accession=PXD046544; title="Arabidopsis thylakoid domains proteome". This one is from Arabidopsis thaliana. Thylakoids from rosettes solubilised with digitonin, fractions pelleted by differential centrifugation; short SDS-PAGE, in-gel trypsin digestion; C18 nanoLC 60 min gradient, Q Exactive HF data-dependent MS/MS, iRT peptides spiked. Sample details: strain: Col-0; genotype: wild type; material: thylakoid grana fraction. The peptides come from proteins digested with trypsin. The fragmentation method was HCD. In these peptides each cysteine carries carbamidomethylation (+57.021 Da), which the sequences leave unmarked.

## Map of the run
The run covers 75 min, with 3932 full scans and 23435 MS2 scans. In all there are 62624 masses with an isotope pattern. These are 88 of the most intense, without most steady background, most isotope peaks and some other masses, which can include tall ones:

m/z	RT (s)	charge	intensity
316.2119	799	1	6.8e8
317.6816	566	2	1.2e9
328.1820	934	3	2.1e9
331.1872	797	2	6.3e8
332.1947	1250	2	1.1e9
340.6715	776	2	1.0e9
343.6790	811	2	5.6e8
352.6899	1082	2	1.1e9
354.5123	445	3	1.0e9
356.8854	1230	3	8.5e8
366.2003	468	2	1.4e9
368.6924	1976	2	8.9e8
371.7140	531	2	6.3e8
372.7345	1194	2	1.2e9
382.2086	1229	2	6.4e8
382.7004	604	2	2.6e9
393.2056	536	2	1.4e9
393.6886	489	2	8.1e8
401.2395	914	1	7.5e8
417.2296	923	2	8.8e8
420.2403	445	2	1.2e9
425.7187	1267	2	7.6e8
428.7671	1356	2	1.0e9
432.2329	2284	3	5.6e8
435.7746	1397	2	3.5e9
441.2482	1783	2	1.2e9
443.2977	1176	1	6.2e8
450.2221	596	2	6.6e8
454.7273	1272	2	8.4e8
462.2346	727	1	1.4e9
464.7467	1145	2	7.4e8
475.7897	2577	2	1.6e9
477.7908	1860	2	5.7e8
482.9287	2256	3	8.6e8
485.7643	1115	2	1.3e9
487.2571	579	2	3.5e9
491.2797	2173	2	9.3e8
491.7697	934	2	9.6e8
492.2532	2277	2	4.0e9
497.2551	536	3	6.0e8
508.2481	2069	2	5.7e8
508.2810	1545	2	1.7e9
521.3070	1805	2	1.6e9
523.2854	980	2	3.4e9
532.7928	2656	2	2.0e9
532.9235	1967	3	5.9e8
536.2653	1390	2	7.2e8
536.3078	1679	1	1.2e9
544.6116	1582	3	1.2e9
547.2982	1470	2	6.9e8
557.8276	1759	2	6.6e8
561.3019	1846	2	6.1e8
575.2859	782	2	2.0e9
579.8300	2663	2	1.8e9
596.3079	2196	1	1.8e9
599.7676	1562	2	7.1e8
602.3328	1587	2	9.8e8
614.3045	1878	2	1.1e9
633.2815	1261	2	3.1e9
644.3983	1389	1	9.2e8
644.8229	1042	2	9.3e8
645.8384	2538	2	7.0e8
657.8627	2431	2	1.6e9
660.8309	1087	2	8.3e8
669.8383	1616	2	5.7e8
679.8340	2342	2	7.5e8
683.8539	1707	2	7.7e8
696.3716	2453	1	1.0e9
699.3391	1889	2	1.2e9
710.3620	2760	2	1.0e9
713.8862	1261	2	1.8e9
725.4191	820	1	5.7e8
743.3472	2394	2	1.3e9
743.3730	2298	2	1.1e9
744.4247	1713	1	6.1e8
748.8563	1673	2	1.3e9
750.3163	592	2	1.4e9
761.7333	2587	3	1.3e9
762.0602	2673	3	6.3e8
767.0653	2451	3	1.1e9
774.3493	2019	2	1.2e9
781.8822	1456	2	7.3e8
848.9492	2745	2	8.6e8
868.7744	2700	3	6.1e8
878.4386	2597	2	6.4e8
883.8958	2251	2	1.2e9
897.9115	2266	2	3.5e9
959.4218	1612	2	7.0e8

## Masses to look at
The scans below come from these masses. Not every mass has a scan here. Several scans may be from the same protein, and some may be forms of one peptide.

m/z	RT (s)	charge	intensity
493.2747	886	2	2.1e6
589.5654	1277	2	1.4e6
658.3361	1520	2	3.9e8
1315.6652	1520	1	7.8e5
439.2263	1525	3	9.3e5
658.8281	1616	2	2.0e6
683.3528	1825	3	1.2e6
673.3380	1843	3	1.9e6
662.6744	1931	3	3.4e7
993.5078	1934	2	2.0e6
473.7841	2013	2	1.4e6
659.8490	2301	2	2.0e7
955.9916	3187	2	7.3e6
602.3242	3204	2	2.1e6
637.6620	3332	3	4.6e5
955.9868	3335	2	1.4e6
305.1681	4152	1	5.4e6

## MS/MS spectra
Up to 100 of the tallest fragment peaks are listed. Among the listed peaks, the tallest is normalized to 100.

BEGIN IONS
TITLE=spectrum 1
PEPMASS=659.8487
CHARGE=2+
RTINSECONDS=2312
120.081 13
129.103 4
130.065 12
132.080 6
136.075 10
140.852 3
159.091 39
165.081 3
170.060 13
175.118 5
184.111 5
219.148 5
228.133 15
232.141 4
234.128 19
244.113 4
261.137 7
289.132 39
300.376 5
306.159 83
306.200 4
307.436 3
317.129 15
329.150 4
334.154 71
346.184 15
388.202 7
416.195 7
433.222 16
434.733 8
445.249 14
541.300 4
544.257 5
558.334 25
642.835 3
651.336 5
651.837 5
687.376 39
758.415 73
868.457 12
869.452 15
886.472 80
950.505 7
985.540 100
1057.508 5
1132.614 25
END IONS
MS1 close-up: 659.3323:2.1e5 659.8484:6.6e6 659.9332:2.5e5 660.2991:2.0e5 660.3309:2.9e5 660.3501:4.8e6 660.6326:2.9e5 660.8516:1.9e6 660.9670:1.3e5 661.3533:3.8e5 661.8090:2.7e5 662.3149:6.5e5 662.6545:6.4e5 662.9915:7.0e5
Annotation: 120.081 is F immonium, 159.091 is W immonium, 175.118 is y(1), 228.133 is internal VQ, 232.141 is y(2), 306.159 is a(2), 334.154 is b(2), 346.184 is y(3), 433.222 is b(3), 434.733 is y(8)-18(2+), 445.249 is y(4), 544.257 is b(4)-17, 558.334 is y(5), 651.336 is parent-17(2+), 651.837 is parent-17(2+) 13C, 687.376 is y(6), 758.415 is y(7), 868.457 is y(8)-18, 869.452 is y(8)-17, 886.472 is y(8), 985.540 is y(9), 1132.614 is y(10)
ID: WFVQAELVNGR
Est. probability: 0.99
Source protein: Chlorophyll a-b binding protein 4, chloroplastic (LHCA4, P27521)

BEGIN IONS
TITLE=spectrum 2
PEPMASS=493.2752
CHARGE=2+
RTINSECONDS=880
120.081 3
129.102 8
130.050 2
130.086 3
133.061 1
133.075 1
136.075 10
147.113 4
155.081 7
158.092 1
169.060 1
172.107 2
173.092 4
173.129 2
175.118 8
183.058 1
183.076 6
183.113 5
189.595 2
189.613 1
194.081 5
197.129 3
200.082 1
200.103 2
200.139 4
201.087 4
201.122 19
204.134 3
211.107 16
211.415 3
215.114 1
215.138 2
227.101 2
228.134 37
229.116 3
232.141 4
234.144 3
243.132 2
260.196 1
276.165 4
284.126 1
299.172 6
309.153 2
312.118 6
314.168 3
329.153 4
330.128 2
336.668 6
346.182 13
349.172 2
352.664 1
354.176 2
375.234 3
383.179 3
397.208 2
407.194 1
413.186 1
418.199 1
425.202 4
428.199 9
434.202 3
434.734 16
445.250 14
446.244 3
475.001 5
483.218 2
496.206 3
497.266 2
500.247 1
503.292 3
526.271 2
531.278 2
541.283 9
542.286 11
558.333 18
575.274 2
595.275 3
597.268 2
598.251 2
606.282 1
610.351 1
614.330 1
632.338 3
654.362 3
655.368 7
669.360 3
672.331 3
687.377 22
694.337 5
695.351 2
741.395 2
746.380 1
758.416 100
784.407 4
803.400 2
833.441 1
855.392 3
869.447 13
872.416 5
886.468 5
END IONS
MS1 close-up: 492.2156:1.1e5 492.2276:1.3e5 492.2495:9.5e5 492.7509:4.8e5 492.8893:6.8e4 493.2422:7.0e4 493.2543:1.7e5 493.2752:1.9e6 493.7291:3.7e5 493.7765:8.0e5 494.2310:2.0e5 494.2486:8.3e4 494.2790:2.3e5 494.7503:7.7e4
Relative to scan 1, this peptide measures about 333.15 Da lighter. Recurring here: that scan's y(1), y(2), y(3), y(4), y(5), y(6), y(7) and y(8).
Annotation: 158.092 is y(1)-17, 172.107 is internal QA-28, 173.092 is internal AE-28, 175.118 is y(1), 183.076 is internal AE-18, 200.103 is internal QA, 200.139 is a(2), 201.087 is internal AE, 211.107 is b(2)-17, 215.114 is y(2)-17, 215.138 is internal EL-28, 228.134 is b(2), 232.141 is y(2), 243.132 is internal EL, 299.172 is b(3), 314.168 is internal AEL, 329.153 is y(3)-17, 346.182 is y(3), 434.734 is y(8)-18(2+), 445.250 is y(4), 558.333 is y(5), 669.360 is y(6)-18, 687.377 is y(6), 758.416 is y(7), 869.447 is y(8)-17, 886.468 is y(8)
ID: VQAELVNGR
Est. probability: 0.99
Source protein: Chlorophyll a-b binding protein 4, chloroplastic (LHCA4, P27521)

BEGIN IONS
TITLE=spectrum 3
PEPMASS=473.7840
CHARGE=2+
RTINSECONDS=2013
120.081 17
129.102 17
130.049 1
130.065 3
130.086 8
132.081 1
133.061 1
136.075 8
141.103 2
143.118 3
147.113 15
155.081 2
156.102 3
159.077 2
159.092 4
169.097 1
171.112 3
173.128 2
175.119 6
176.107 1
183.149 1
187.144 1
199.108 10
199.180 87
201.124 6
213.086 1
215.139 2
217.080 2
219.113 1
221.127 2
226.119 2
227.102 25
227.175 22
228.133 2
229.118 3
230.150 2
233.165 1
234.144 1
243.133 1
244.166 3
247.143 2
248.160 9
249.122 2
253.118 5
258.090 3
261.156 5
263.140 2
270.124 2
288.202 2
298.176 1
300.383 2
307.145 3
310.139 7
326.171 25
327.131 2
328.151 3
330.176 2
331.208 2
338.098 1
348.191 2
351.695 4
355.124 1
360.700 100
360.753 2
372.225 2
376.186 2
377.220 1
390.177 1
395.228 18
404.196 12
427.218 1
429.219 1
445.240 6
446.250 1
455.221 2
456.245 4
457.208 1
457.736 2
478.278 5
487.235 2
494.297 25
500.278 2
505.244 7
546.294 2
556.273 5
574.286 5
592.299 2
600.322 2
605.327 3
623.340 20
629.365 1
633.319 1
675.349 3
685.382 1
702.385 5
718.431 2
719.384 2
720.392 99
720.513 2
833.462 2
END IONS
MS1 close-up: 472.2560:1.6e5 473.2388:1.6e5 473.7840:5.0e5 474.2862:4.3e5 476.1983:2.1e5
Annotation: 120.081 is F immonium, 129.102 is y(1)-18, 130.086 is y(1)-17, 147.113 is y(1), 199.108 is internal PE-28, 199.180 is a(2), 201.124 is internal EV-28, 221.127 is internal FT-28, 227.102 is internal PE, 227.175 is b(2), 229.118 is internal EV, 230.150 is y(2)-18, 247.143 is internal VF, 248.160 is y(2), 249.122 is internal FT, 326.171 is internal PEV, 348.191 is internal VFT, 351.695 is y(6)-18(2+), 360.700 is y(6)(2+), 376.186 is internal EVF, 377.220 is y(3)-18, 395.228 is y(3), 494.297 is y(4), 574.286 is internal PEVFT, 605.327 is y(5)-18, 623.340 is y(5), 702.385 is y(6)-18, 720.392 is y(6)
ID: LLPEVFTK
Est. probability: 0.99
Source protein: Chlorophyll a-b binding protein 4, chloroplastic (LHCA4, P27521)

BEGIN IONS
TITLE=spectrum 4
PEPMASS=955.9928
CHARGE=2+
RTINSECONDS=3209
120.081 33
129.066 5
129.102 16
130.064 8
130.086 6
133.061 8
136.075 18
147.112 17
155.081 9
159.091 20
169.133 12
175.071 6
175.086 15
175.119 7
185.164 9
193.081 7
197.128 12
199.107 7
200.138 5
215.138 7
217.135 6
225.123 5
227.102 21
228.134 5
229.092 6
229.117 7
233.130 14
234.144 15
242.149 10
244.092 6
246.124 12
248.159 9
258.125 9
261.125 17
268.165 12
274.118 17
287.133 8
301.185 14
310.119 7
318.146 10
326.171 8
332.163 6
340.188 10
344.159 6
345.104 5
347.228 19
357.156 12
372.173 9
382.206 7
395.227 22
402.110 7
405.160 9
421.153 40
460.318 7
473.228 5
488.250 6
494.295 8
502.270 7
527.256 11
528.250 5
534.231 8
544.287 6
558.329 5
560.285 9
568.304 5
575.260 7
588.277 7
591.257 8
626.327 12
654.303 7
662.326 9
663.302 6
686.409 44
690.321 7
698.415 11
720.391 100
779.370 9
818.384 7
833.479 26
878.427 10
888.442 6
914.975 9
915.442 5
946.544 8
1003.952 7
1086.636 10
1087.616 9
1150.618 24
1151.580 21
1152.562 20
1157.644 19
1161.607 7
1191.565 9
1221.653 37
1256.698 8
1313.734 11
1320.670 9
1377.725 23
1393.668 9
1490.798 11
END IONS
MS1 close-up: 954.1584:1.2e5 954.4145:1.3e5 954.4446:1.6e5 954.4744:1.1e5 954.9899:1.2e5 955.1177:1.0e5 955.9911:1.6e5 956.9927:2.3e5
Against scan 3, the neutral mass is about 964.42 Da heavier. Recurring here: scan 3's y(1), y(2), y(3), y(4) and y(6).
Annotation: 120.081 is F immonium, 129.102 is y(1)-18, 130.086 is y(1)-17, 147.112 is y(1), 159.091 is W immonium, 228.134 is internal GVA, 248.159 is y(2), 258.125 is b(2), 318.146 is internal GM[Oxidation]L, 326.171 is internal PEV, 340.188 is internal LPE, 395.227 is y(3), 421.153 is b(3), 494.295 is y(4), 534.231 is b(4), 591.257 is b(5), 662.326 is a(6), 690.321 is b(6), 720.391 is y(6), 818.384 is b(8), 833.479 is y(7), 946.544 is y(8), 1150.618 is y(10), 1157.644 is y(11)-64, 1221.653 is y(11), 1313.734 is y(13)-64, 1377.725 is y(13)
ID: WAM[Dioxidation]LGVAGM[Oxidation]LLPEVFTK
Est. probability: 0.75
Could also be: W[Dioxidation]AMLGVAGM[Oxidation]LLPEVFTK (confidence 0.10)
Positional isomers that this scan does not fully resolve.
Source protein: Chlorophyll a-b binding protein 4, chloroplastic (LHCA4, P27521)

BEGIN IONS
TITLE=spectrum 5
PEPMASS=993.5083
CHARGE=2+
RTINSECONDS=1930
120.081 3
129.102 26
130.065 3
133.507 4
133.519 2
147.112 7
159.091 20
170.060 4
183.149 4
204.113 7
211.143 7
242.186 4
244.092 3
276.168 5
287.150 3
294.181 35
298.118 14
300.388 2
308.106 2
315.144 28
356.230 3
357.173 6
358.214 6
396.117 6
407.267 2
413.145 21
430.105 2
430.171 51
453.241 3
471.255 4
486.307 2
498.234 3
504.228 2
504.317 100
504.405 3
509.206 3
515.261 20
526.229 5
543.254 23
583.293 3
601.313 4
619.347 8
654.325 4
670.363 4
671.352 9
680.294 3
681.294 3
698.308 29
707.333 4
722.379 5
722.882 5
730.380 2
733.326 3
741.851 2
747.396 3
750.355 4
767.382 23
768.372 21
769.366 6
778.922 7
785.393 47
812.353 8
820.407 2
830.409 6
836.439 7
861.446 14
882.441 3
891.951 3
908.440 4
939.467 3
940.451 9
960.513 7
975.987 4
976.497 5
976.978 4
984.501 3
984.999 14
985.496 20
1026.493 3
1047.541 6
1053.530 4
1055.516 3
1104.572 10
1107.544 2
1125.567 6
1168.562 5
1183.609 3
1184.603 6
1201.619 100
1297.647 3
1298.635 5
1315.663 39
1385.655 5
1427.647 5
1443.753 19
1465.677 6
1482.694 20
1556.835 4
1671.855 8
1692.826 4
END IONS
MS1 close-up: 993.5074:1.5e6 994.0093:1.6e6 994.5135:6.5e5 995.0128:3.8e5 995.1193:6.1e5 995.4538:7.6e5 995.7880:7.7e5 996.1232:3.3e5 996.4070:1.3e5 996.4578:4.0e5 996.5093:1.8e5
Annotation: 120.081 is F immonium, 129.102 is y(1)-18, 147.112 is y(1), 159.091 is W immonium, 183.149 is internal PI-28, 211.143 is internal PI, 242.186 is internal IK, 244.092 is internal QD, 276.168 is y(2)-18, 287.150 is a(2), 294.181 is y(2), 298.118 is b(2)-17, 315.144 is b(2), 356.230 is internal IKN, 358.214 is internal PIF, 407.267 is y(3), 413.145 is b(3)-17, 430.171 is b(3), 471.255 is internal DIKN, 486.307 is y(4)-18, 504.317 is y(4), 515.261 is a(4), 526.229 is b(4)-17, 543.254 is b(4), 601.313 is y(11)(2+), 619.347 is y(5), 654.325 is b(5)-17, 671.352 is b(5), 722.379 is y(13)(2+), 722.882 is y(13)(2+) 13C, 730.380 is y(6)-17, 741.851 is b(13)(2+), 747.396 is y(6), 767.382 is b(6)-18, 768.372 is b(6)-17, 778.922 is y(14)(2+), 785.393 is b(6), 836.439 is y(15)(2+), 861.446 is y(7), 882.441 is b(7), 891.951 is y(16)-17(2+), 939.467 is b(8), 960.513 is y(8), 984.501 is parent-18(2+), 984.999 is parent-17(2+), 985.496 is parent-17(2+) 13C, 1026.493 is b(9), 1047.541 is y(9), 1104.572 is y(10), 1107.544 is b(10)-18, 1125.567 is b(10), 1183.609 is y(11)-18, 1184.603 is y(11)-17, 1201.619 is y(11), 1297.647 is y(12)-18, 1298.635 is y(12)-17, 1315.663 is y(12), 1443.753 is y(13), 1465.677 is b(13)-17, 1482.694 is b(13), 1556.835 is y(14), 1671.855 is y(15), 1692.826 is b(15)
ID: WQDIKNPGSVNQDPIFK
Est. probability: 0.99
Source protein: Chlorophyll a-b binding protein 4, chloroplastic (LHCA4, P27521)

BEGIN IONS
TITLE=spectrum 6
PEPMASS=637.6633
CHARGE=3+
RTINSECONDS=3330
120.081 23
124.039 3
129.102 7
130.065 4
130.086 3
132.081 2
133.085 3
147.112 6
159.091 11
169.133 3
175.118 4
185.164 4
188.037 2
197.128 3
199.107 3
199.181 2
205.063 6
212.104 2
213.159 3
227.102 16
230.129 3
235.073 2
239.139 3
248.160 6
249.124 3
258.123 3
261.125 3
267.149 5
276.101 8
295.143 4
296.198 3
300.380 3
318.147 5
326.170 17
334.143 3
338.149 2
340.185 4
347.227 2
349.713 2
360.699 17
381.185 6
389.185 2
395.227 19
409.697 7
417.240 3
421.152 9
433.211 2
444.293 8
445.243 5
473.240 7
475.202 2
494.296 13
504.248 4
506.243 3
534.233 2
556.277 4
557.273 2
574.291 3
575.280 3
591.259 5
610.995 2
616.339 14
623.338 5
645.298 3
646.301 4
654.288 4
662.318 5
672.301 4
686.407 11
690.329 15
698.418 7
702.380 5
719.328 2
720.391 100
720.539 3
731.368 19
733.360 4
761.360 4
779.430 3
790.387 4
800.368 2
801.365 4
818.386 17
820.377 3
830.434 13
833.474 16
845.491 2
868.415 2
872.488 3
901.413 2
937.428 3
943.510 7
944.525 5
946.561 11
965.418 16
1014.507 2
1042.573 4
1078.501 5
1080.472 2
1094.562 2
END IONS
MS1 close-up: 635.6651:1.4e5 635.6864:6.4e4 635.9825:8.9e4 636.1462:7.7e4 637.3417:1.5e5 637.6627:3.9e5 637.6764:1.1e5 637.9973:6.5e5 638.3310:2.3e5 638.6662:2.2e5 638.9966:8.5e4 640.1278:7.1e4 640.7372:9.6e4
Compared with scan 3, the neutral mass is about 964.41 Da heavier. Recurring here: that scan's y(1), y(2), y(3), y(4), y(5), y(6) and y(6)(2+).
Annotation: 120.081 is F immonium, 129.102 is y(1)-18, 130.086 is y(1)-17, 147.112 is y(1), 159.091 is W immonium, 199.107 is internal PE-28, 205.063 is internal GM[Oxidation], 227.102 is internal PE, 230.129 is a(2), 235.073 is internal AM[Dioxidation], 239.139 is y(4)-17(2+), 248.160 is y(2), 249.124 is internal FT, 258.123 is b(2), 261.125 is internal M[Oxidation]L, 276.101 is internal AGM[Oxidation], 318.147 is internal GM[Oxidation]L, 326.170 is internal PEV, 334.143 is internal M[Dioxidation]LG, 340.185 is internal LPE, 360.699 is y(6)(2+), 389.185 is internal AGM[Oxidation]L, 395.227 is y(3), 417.240 is y(7)(2+), 421.152 is b(3), 433.211 is internal M[Dioxidation]LGV, 473.240 is internal PEVF, 494.296 is y(4), 506.243 is a(4), 534.233 is b(4), 591.259 is b(5), 623.338 is y(5), 690.329 is b(6), 702.380 is y(6)-18, 720.391 is y(6), 761.360 is b(7), 790.387 is a(8), 800.368 is b(8)-18, 818.386 is b(8), 833.474 is y(7), 937.428 is a(9), 946.561 is y(8), 965.418 is b(9), 1014.507 is b(10)-64, 1078.501 is b(10)
ID: WAM[Dioxidation]LGVAGM[Oxidation]LLPEVFTK
Est. probability: 0.85
Could also be: W[Dioxidation]AMLGVAGM[Oxidation]LLPEVFTK (confidence 0.05)
Positional isomers that this scan does not fully resolve.
Source protein: Chlorophyll a-b binding protein 4, chloroplastic (LHCA4, P27521)

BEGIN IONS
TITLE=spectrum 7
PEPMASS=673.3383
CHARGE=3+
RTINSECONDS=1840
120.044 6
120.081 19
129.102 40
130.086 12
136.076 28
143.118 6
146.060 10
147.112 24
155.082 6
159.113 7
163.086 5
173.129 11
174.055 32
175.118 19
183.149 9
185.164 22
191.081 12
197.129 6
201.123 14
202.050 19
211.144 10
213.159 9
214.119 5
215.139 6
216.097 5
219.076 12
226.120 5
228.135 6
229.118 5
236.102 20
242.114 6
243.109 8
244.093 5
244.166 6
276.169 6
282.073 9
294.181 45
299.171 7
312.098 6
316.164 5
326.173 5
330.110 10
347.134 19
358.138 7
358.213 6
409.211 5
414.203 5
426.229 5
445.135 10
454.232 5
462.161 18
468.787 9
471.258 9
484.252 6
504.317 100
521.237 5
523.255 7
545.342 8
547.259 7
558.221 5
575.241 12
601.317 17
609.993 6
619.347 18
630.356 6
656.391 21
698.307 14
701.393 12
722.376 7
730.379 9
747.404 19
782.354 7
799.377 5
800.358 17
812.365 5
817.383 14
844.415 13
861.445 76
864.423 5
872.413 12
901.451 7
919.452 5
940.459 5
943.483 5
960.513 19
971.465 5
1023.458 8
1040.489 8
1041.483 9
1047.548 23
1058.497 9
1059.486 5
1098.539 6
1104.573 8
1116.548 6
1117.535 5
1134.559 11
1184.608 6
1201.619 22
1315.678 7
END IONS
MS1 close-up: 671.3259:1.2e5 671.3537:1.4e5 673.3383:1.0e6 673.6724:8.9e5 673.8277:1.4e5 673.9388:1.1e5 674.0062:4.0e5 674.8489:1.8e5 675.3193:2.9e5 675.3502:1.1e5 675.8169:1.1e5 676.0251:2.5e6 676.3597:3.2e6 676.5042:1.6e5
Against scan 5, the neutral mass is about 31.99 Da heavier. Recurring here: that scan's y(7), y(8), y(9), y(10), y(11), y(11)(2+), y(12) and y(13)(2+). Shifted by that mass: scan 5's b(2) to 347.134, b(3) to 462.161, b(4) to 575.241, b(6) to 817.383, b(8) to 971.465.
Annotation: 120.081 is F immonium, 129.102 is y(1)-18, 130.086 is y(1)-17, 147.112 is y(1), 155.082 is internal PG, 183.149 is internal PI-28, 191.081 is a(1), 201.123 is internal DI-28, 211.144 is internal PI, 214.119 is internal VN, 216.097 is internal QD-28, 229.118 is internal DI, 242.114 is internal PGS, 243.109 is internal NQ, 244.093 is internal QD, 276.169 is y(2)-18, 294.181 is y(2), 330.110 is b(2)-17, 347.134 is b(2), 358.138 is internal NQD, 358.213 is internal PIF, 445.135 is b(3)-17, 454.232 is internal QDPI, 462.161 is b(3), 471.258 is internal DIKN, 504.317 is y(4), 521.237 is b(9)-17(2+), 558.221 is b(4)-17, 575.241 is b(4), 601.317 is y(11)(2+), 619.347 is y(5), 722.376 is y(13)(2+), 730.379 is y(6)-17, 747.404 is y(6), 799.377 is b(6)-18, 800.358 is b(6)-17, 817.383 is b(6), 844.415 is y(7)-17, 861.445 is y(7), 943.483 is y(8)-17, 960.513 is y(8), 971.465 is b(8), 1040.489 is b(9)-18, 1047.548 is y(9), 1058.497 is b(9), 1104.573 is y(10), 1184.608 is y(11)-17, 1201.619 is y(11), 1315.678 is y(12)
ID: W[Dioxidation]QDIKNPGSVNQDPIFK
Est. probability: 0.90
Source protein: Chlorophyll a-b binding protein 4, chloroplastic (LHCA4, P27521)

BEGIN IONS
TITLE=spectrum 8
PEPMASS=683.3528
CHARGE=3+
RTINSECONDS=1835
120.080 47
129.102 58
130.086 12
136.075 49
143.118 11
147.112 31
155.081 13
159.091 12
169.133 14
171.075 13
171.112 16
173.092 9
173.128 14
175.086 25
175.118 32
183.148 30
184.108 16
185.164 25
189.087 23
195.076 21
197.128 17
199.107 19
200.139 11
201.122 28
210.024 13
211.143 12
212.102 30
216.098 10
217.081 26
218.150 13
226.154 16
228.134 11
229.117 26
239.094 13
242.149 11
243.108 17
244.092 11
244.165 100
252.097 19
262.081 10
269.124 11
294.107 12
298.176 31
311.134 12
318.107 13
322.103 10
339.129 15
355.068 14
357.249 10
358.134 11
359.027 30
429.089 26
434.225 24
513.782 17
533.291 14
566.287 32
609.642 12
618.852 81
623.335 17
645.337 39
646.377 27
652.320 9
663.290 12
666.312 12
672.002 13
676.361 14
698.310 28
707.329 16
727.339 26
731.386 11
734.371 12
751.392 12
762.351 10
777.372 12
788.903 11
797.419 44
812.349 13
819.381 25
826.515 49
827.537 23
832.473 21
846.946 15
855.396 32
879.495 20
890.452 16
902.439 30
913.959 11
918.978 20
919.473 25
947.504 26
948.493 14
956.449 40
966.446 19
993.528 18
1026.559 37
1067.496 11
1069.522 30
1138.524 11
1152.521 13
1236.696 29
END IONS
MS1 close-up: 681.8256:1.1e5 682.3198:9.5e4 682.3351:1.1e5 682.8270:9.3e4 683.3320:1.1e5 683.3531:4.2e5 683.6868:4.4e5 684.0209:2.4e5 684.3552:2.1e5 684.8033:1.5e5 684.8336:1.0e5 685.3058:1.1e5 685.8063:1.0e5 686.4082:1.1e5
Annotation: no assignments
ID: no confident match

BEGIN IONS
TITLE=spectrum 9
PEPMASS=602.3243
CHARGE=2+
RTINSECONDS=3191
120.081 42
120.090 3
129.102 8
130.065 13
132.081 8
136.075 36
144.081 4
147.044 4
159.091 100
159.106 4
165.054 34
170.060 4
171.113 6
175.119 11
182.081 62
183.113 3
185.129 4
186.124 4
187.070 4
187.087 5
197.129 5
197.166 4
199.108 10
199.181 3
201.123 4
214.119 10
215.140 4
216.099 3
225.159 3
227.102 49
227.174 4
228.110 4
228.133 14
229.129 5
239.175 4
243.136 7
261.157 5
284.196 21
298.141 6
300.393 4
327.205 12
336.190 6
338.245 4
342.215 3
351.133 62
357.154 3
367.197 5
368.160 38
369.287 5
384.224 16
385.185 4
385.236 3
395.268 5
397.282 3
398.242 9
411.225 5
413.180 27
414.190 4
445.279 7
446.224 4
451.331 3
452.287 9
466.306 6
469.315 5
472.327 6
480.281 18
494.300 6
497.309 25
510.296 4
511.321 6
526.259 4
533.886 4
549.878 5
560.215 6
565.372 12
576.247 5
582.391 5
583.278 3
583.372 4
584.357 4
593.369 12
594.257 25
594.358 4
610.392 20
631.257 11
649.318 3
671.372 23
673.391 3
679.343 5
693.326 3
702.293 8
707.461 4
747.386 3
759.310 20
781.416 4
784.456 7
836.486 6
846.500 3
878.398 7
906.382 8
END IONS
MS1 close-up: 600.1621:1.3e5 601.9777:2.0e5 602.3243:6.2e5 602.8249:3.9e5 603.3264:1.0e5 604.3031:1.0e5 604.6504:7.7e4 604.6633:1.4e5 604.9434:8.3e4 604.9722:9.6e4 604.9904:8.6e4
Annotation: 136.075 is Y immonium, 159.091 is W immonium, 171.113 is b(2), 182.081 is y(1), 284.196 is b(3), 327.205 is internal INV, 368.160 is y(2), 369.287 is a(4), 397.282 is b(4), 398.242 is internal GIIN, 413.180 is internal PEW, 494.300 is b(5)-17, 511.321 is b(5), 576.247 is y(4)-18, 593.369 is b(6)-17, 594.257 is y(4), 610.392 is b(6), 693.326 is y(5), 836.486 is b(8)
ID: IGIINVPEWY
Est. probability: 0.99
Source protein: Chlorophyll a-b binding protein 4, chloroplastic (LHCA4, P27521)

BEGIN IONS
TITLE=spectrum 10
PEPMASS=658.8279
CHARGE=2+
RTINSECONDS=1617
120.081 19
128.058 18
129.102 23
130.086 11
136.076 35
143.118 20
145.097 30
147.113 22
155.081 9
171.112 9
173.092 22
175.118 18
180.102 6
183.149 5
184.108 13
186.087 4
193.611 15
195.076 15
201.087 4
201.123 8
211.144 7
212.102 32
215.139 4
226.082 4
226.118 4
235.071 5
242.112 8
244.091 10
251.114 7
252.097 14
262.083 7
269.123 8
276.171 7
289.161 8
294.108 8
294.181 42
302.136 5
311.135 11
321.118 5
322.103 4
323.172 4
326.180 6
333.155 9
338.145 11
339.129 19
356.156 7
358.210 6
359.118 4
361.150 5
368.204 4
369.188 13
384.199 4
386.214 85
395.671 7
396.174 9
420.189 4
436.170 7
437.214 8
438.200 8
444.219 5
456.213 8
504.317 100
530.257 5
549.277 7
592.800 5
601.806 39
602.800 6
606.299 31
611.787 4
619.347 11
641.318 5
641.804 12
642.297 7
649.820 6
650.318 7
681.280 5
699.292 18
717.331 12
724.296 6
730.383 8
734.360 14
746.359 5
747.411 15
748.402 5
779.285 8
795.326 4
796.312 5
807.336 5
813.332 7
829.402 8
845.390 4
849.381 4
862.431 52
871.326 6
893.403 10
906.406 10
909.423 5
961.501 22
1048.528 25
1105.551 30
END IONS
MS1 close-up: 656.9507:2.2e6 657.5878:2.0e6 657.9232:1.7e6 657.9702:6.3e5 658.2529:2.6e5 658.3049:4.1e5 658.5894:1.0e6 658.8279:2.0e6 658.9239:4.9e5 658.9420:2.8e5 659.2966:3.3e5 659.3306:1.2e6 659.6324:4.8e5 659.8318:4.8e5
Compared with scan 5, this peptide measures about 669.36 Da lighter. The peaks in common include that scan's y(1), y(2), y(4) and y(5). Moved by the same mass: scan 5's b(13) to 813.332 (b(8) here).
Annotation: 120.081 is F immonium, 129.102 is y(1)-18, 130.086 is y(1)-17, 147.113 is y(1), 155.081 is internal PG, 183.149 is internal PI-28, 184.108 is a(2), 195.076 is b(2)-17, 211.144 is internal PI, 212.102 is b(2), 242.112 is internal PGS, 244.091 is internal N[Deamidated]Q, 251.114 is b(3)-18, 252.097 is b(3)-17, 269.123 is b(3), 276.171 is y(2)-18, 294.181 is y(2), 302.136 is internal SVN[Deamidated], 338.145 is b(4)-18, 339.129 is b(4)-17, 356.156 is b(4), 358.210 is internal PIF, 359.118 is internal N[Deamidated]QD, 437.214 is b(5)-18, 438.200 is b(5)-17, 504.317 is y(4), 592.800 is y(11)-18(2+), 601.806 is y(11)(2+), 619.347 is y(5), 649.820 is parent-18(2+), 650.318 is parent-17(2+), 681.280 is b(7)-17, 730.383 is y(6)-17, 795.326 is b(8)-18, 796.312 is b(8)-17, 813.332 is b(8), 862.431 is y(7), 961.501 is y(8), 1048.528 is y(9), 1105.551 is y(10)
ID: NPGSVN[Deamidated]QDPIFK
Est. probability: 0.98
Source protein: Chlorophyll a-b binding protein 4, chloroplastic (LHCA4, P27521)

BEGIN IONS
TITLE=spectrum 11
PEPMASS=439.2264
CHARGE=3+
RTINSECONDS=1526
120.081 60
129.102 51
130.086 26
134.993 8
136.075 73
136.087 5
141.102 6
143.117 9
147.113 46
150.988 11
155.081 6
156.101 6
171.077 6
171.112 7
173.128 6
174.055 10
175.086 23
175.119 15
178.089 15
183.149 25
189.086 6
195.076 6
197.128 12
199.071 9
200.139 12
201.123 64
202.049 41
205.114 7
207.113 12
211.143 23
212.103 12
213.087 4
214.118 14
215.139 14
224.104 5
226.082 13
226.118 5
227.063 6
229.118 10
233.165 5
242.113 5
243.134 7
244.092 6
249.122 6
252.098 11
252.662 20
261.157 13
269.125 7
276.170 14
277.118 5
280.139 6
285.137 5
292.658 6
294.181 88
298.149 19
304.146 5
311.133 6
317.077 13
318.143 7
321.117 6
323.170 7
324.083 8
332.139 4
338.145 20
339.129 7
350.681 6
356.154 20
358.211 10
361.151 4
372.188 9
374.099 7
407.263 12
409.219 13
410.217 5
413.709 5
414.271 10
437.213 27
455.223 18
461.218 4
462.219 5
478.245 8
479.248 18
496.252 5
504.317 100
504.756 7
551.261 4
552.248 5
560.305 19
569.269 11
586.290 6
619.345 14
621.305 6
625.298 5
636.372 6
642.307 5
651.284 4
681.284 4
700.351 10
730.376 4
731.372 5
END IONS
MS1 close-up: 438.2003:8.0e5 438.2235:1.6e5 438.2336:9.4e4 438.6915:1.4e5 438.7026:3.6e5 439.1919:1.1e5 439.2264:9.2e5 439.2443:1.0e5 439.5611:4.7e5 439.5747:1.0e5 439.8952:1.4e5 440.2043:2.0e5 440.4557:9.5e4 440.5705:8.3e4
Against scan 10, the neutral mass is about 0.98 Da lighter. Shared peaks include scan 10's b(2), b(3), b(4), y(1), y(2), y(4) and y(5).
Annotation: 120.081 is F immonium, 129.102 is y(1)-18, 130.086 is y(1)-17, 147.113 is y(1), 195.076 is b(2)-17, 212.103 is b(2), 224.104 is internal PGS-18, 242.113 is internal PGS, 252.098 is b(3)-17, 252.662 is y(4)(2+), 269.125 is b(3), 276.170 is y(2)-18, 294.181 is y(2), 338.145 is b(4)-18, 339.129 is b(4)-17, 356.154 is b(4), 358.211 is internal PIF, 407.263 is y(3), 437.213 is b(5)-18, 455.223 is b(5), 504.317 is y(4), 551.261 is b(6)-18, 552.248 is b(6)-17, 569.269 is b(6), 619.345 is y(5), 730.376 is y(6)-17
ID: NPGSVNQDPIFK
Est. probability: 0.99
Source protein: Chlorophyll a-b binding protein 4, chloroplastic (LHCA4, P27521)

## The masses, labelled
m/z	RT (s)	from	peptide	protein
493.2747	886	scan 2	VQAELVNGR	LHCA4
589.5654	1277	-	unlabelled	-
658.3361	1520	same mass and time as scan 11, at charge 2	NPGSVNQDPIFK	LHCA4
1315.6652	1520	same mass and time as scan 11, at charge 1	NPGSVNQDPIFK	LHCA4
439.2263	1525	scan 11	NPGSVNQDPIFK	LHCA4
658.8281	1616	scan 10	NPGSVN[Deamidated]QDPIFK	LHCA4
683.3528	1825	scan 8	unlabelled	-
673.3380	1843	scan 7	W[Dioxidation]QDIKNPGSVNQDPIFK	LHCA4
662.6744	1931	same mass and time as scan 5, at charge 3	WQDIKNPGSVNQDPIFK	LHCA4
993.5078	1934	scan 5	WQDIKNPGSVNQDPIFK	LHCA4
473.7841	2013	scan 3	LLPEVFTK	LHCA4
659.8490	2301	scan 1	WFVQAELVNGR	LHCA4
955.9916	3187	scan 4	WAM[Dioxidation]LGVAGM[Oxidation]LLPEVFTK (site uncertain)	LHCA4
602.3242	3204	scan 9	IGIINVPEWY	LHCA4
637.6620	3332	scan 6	WAM[Dioxidation]LGVAGM[Oxidation]LLPEVFTK (site uncertain)	LHCA4
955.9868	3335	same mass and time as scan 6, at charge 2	WAM[Dioxidation]LGVAGM[Oxidation]LLPEVFTK (site uncertain)	LHCA4
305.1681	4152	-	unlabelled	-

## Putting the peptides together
- Scans 1, 2, 3, 4, 5, 6, 7, 9, 10 and 11: 7 peptides of Chlorophyll a-b binding protein 4, chloroplastic (LHCA4, P27521). These scans cover residues 91-128 and 158-174 of its 251 residues.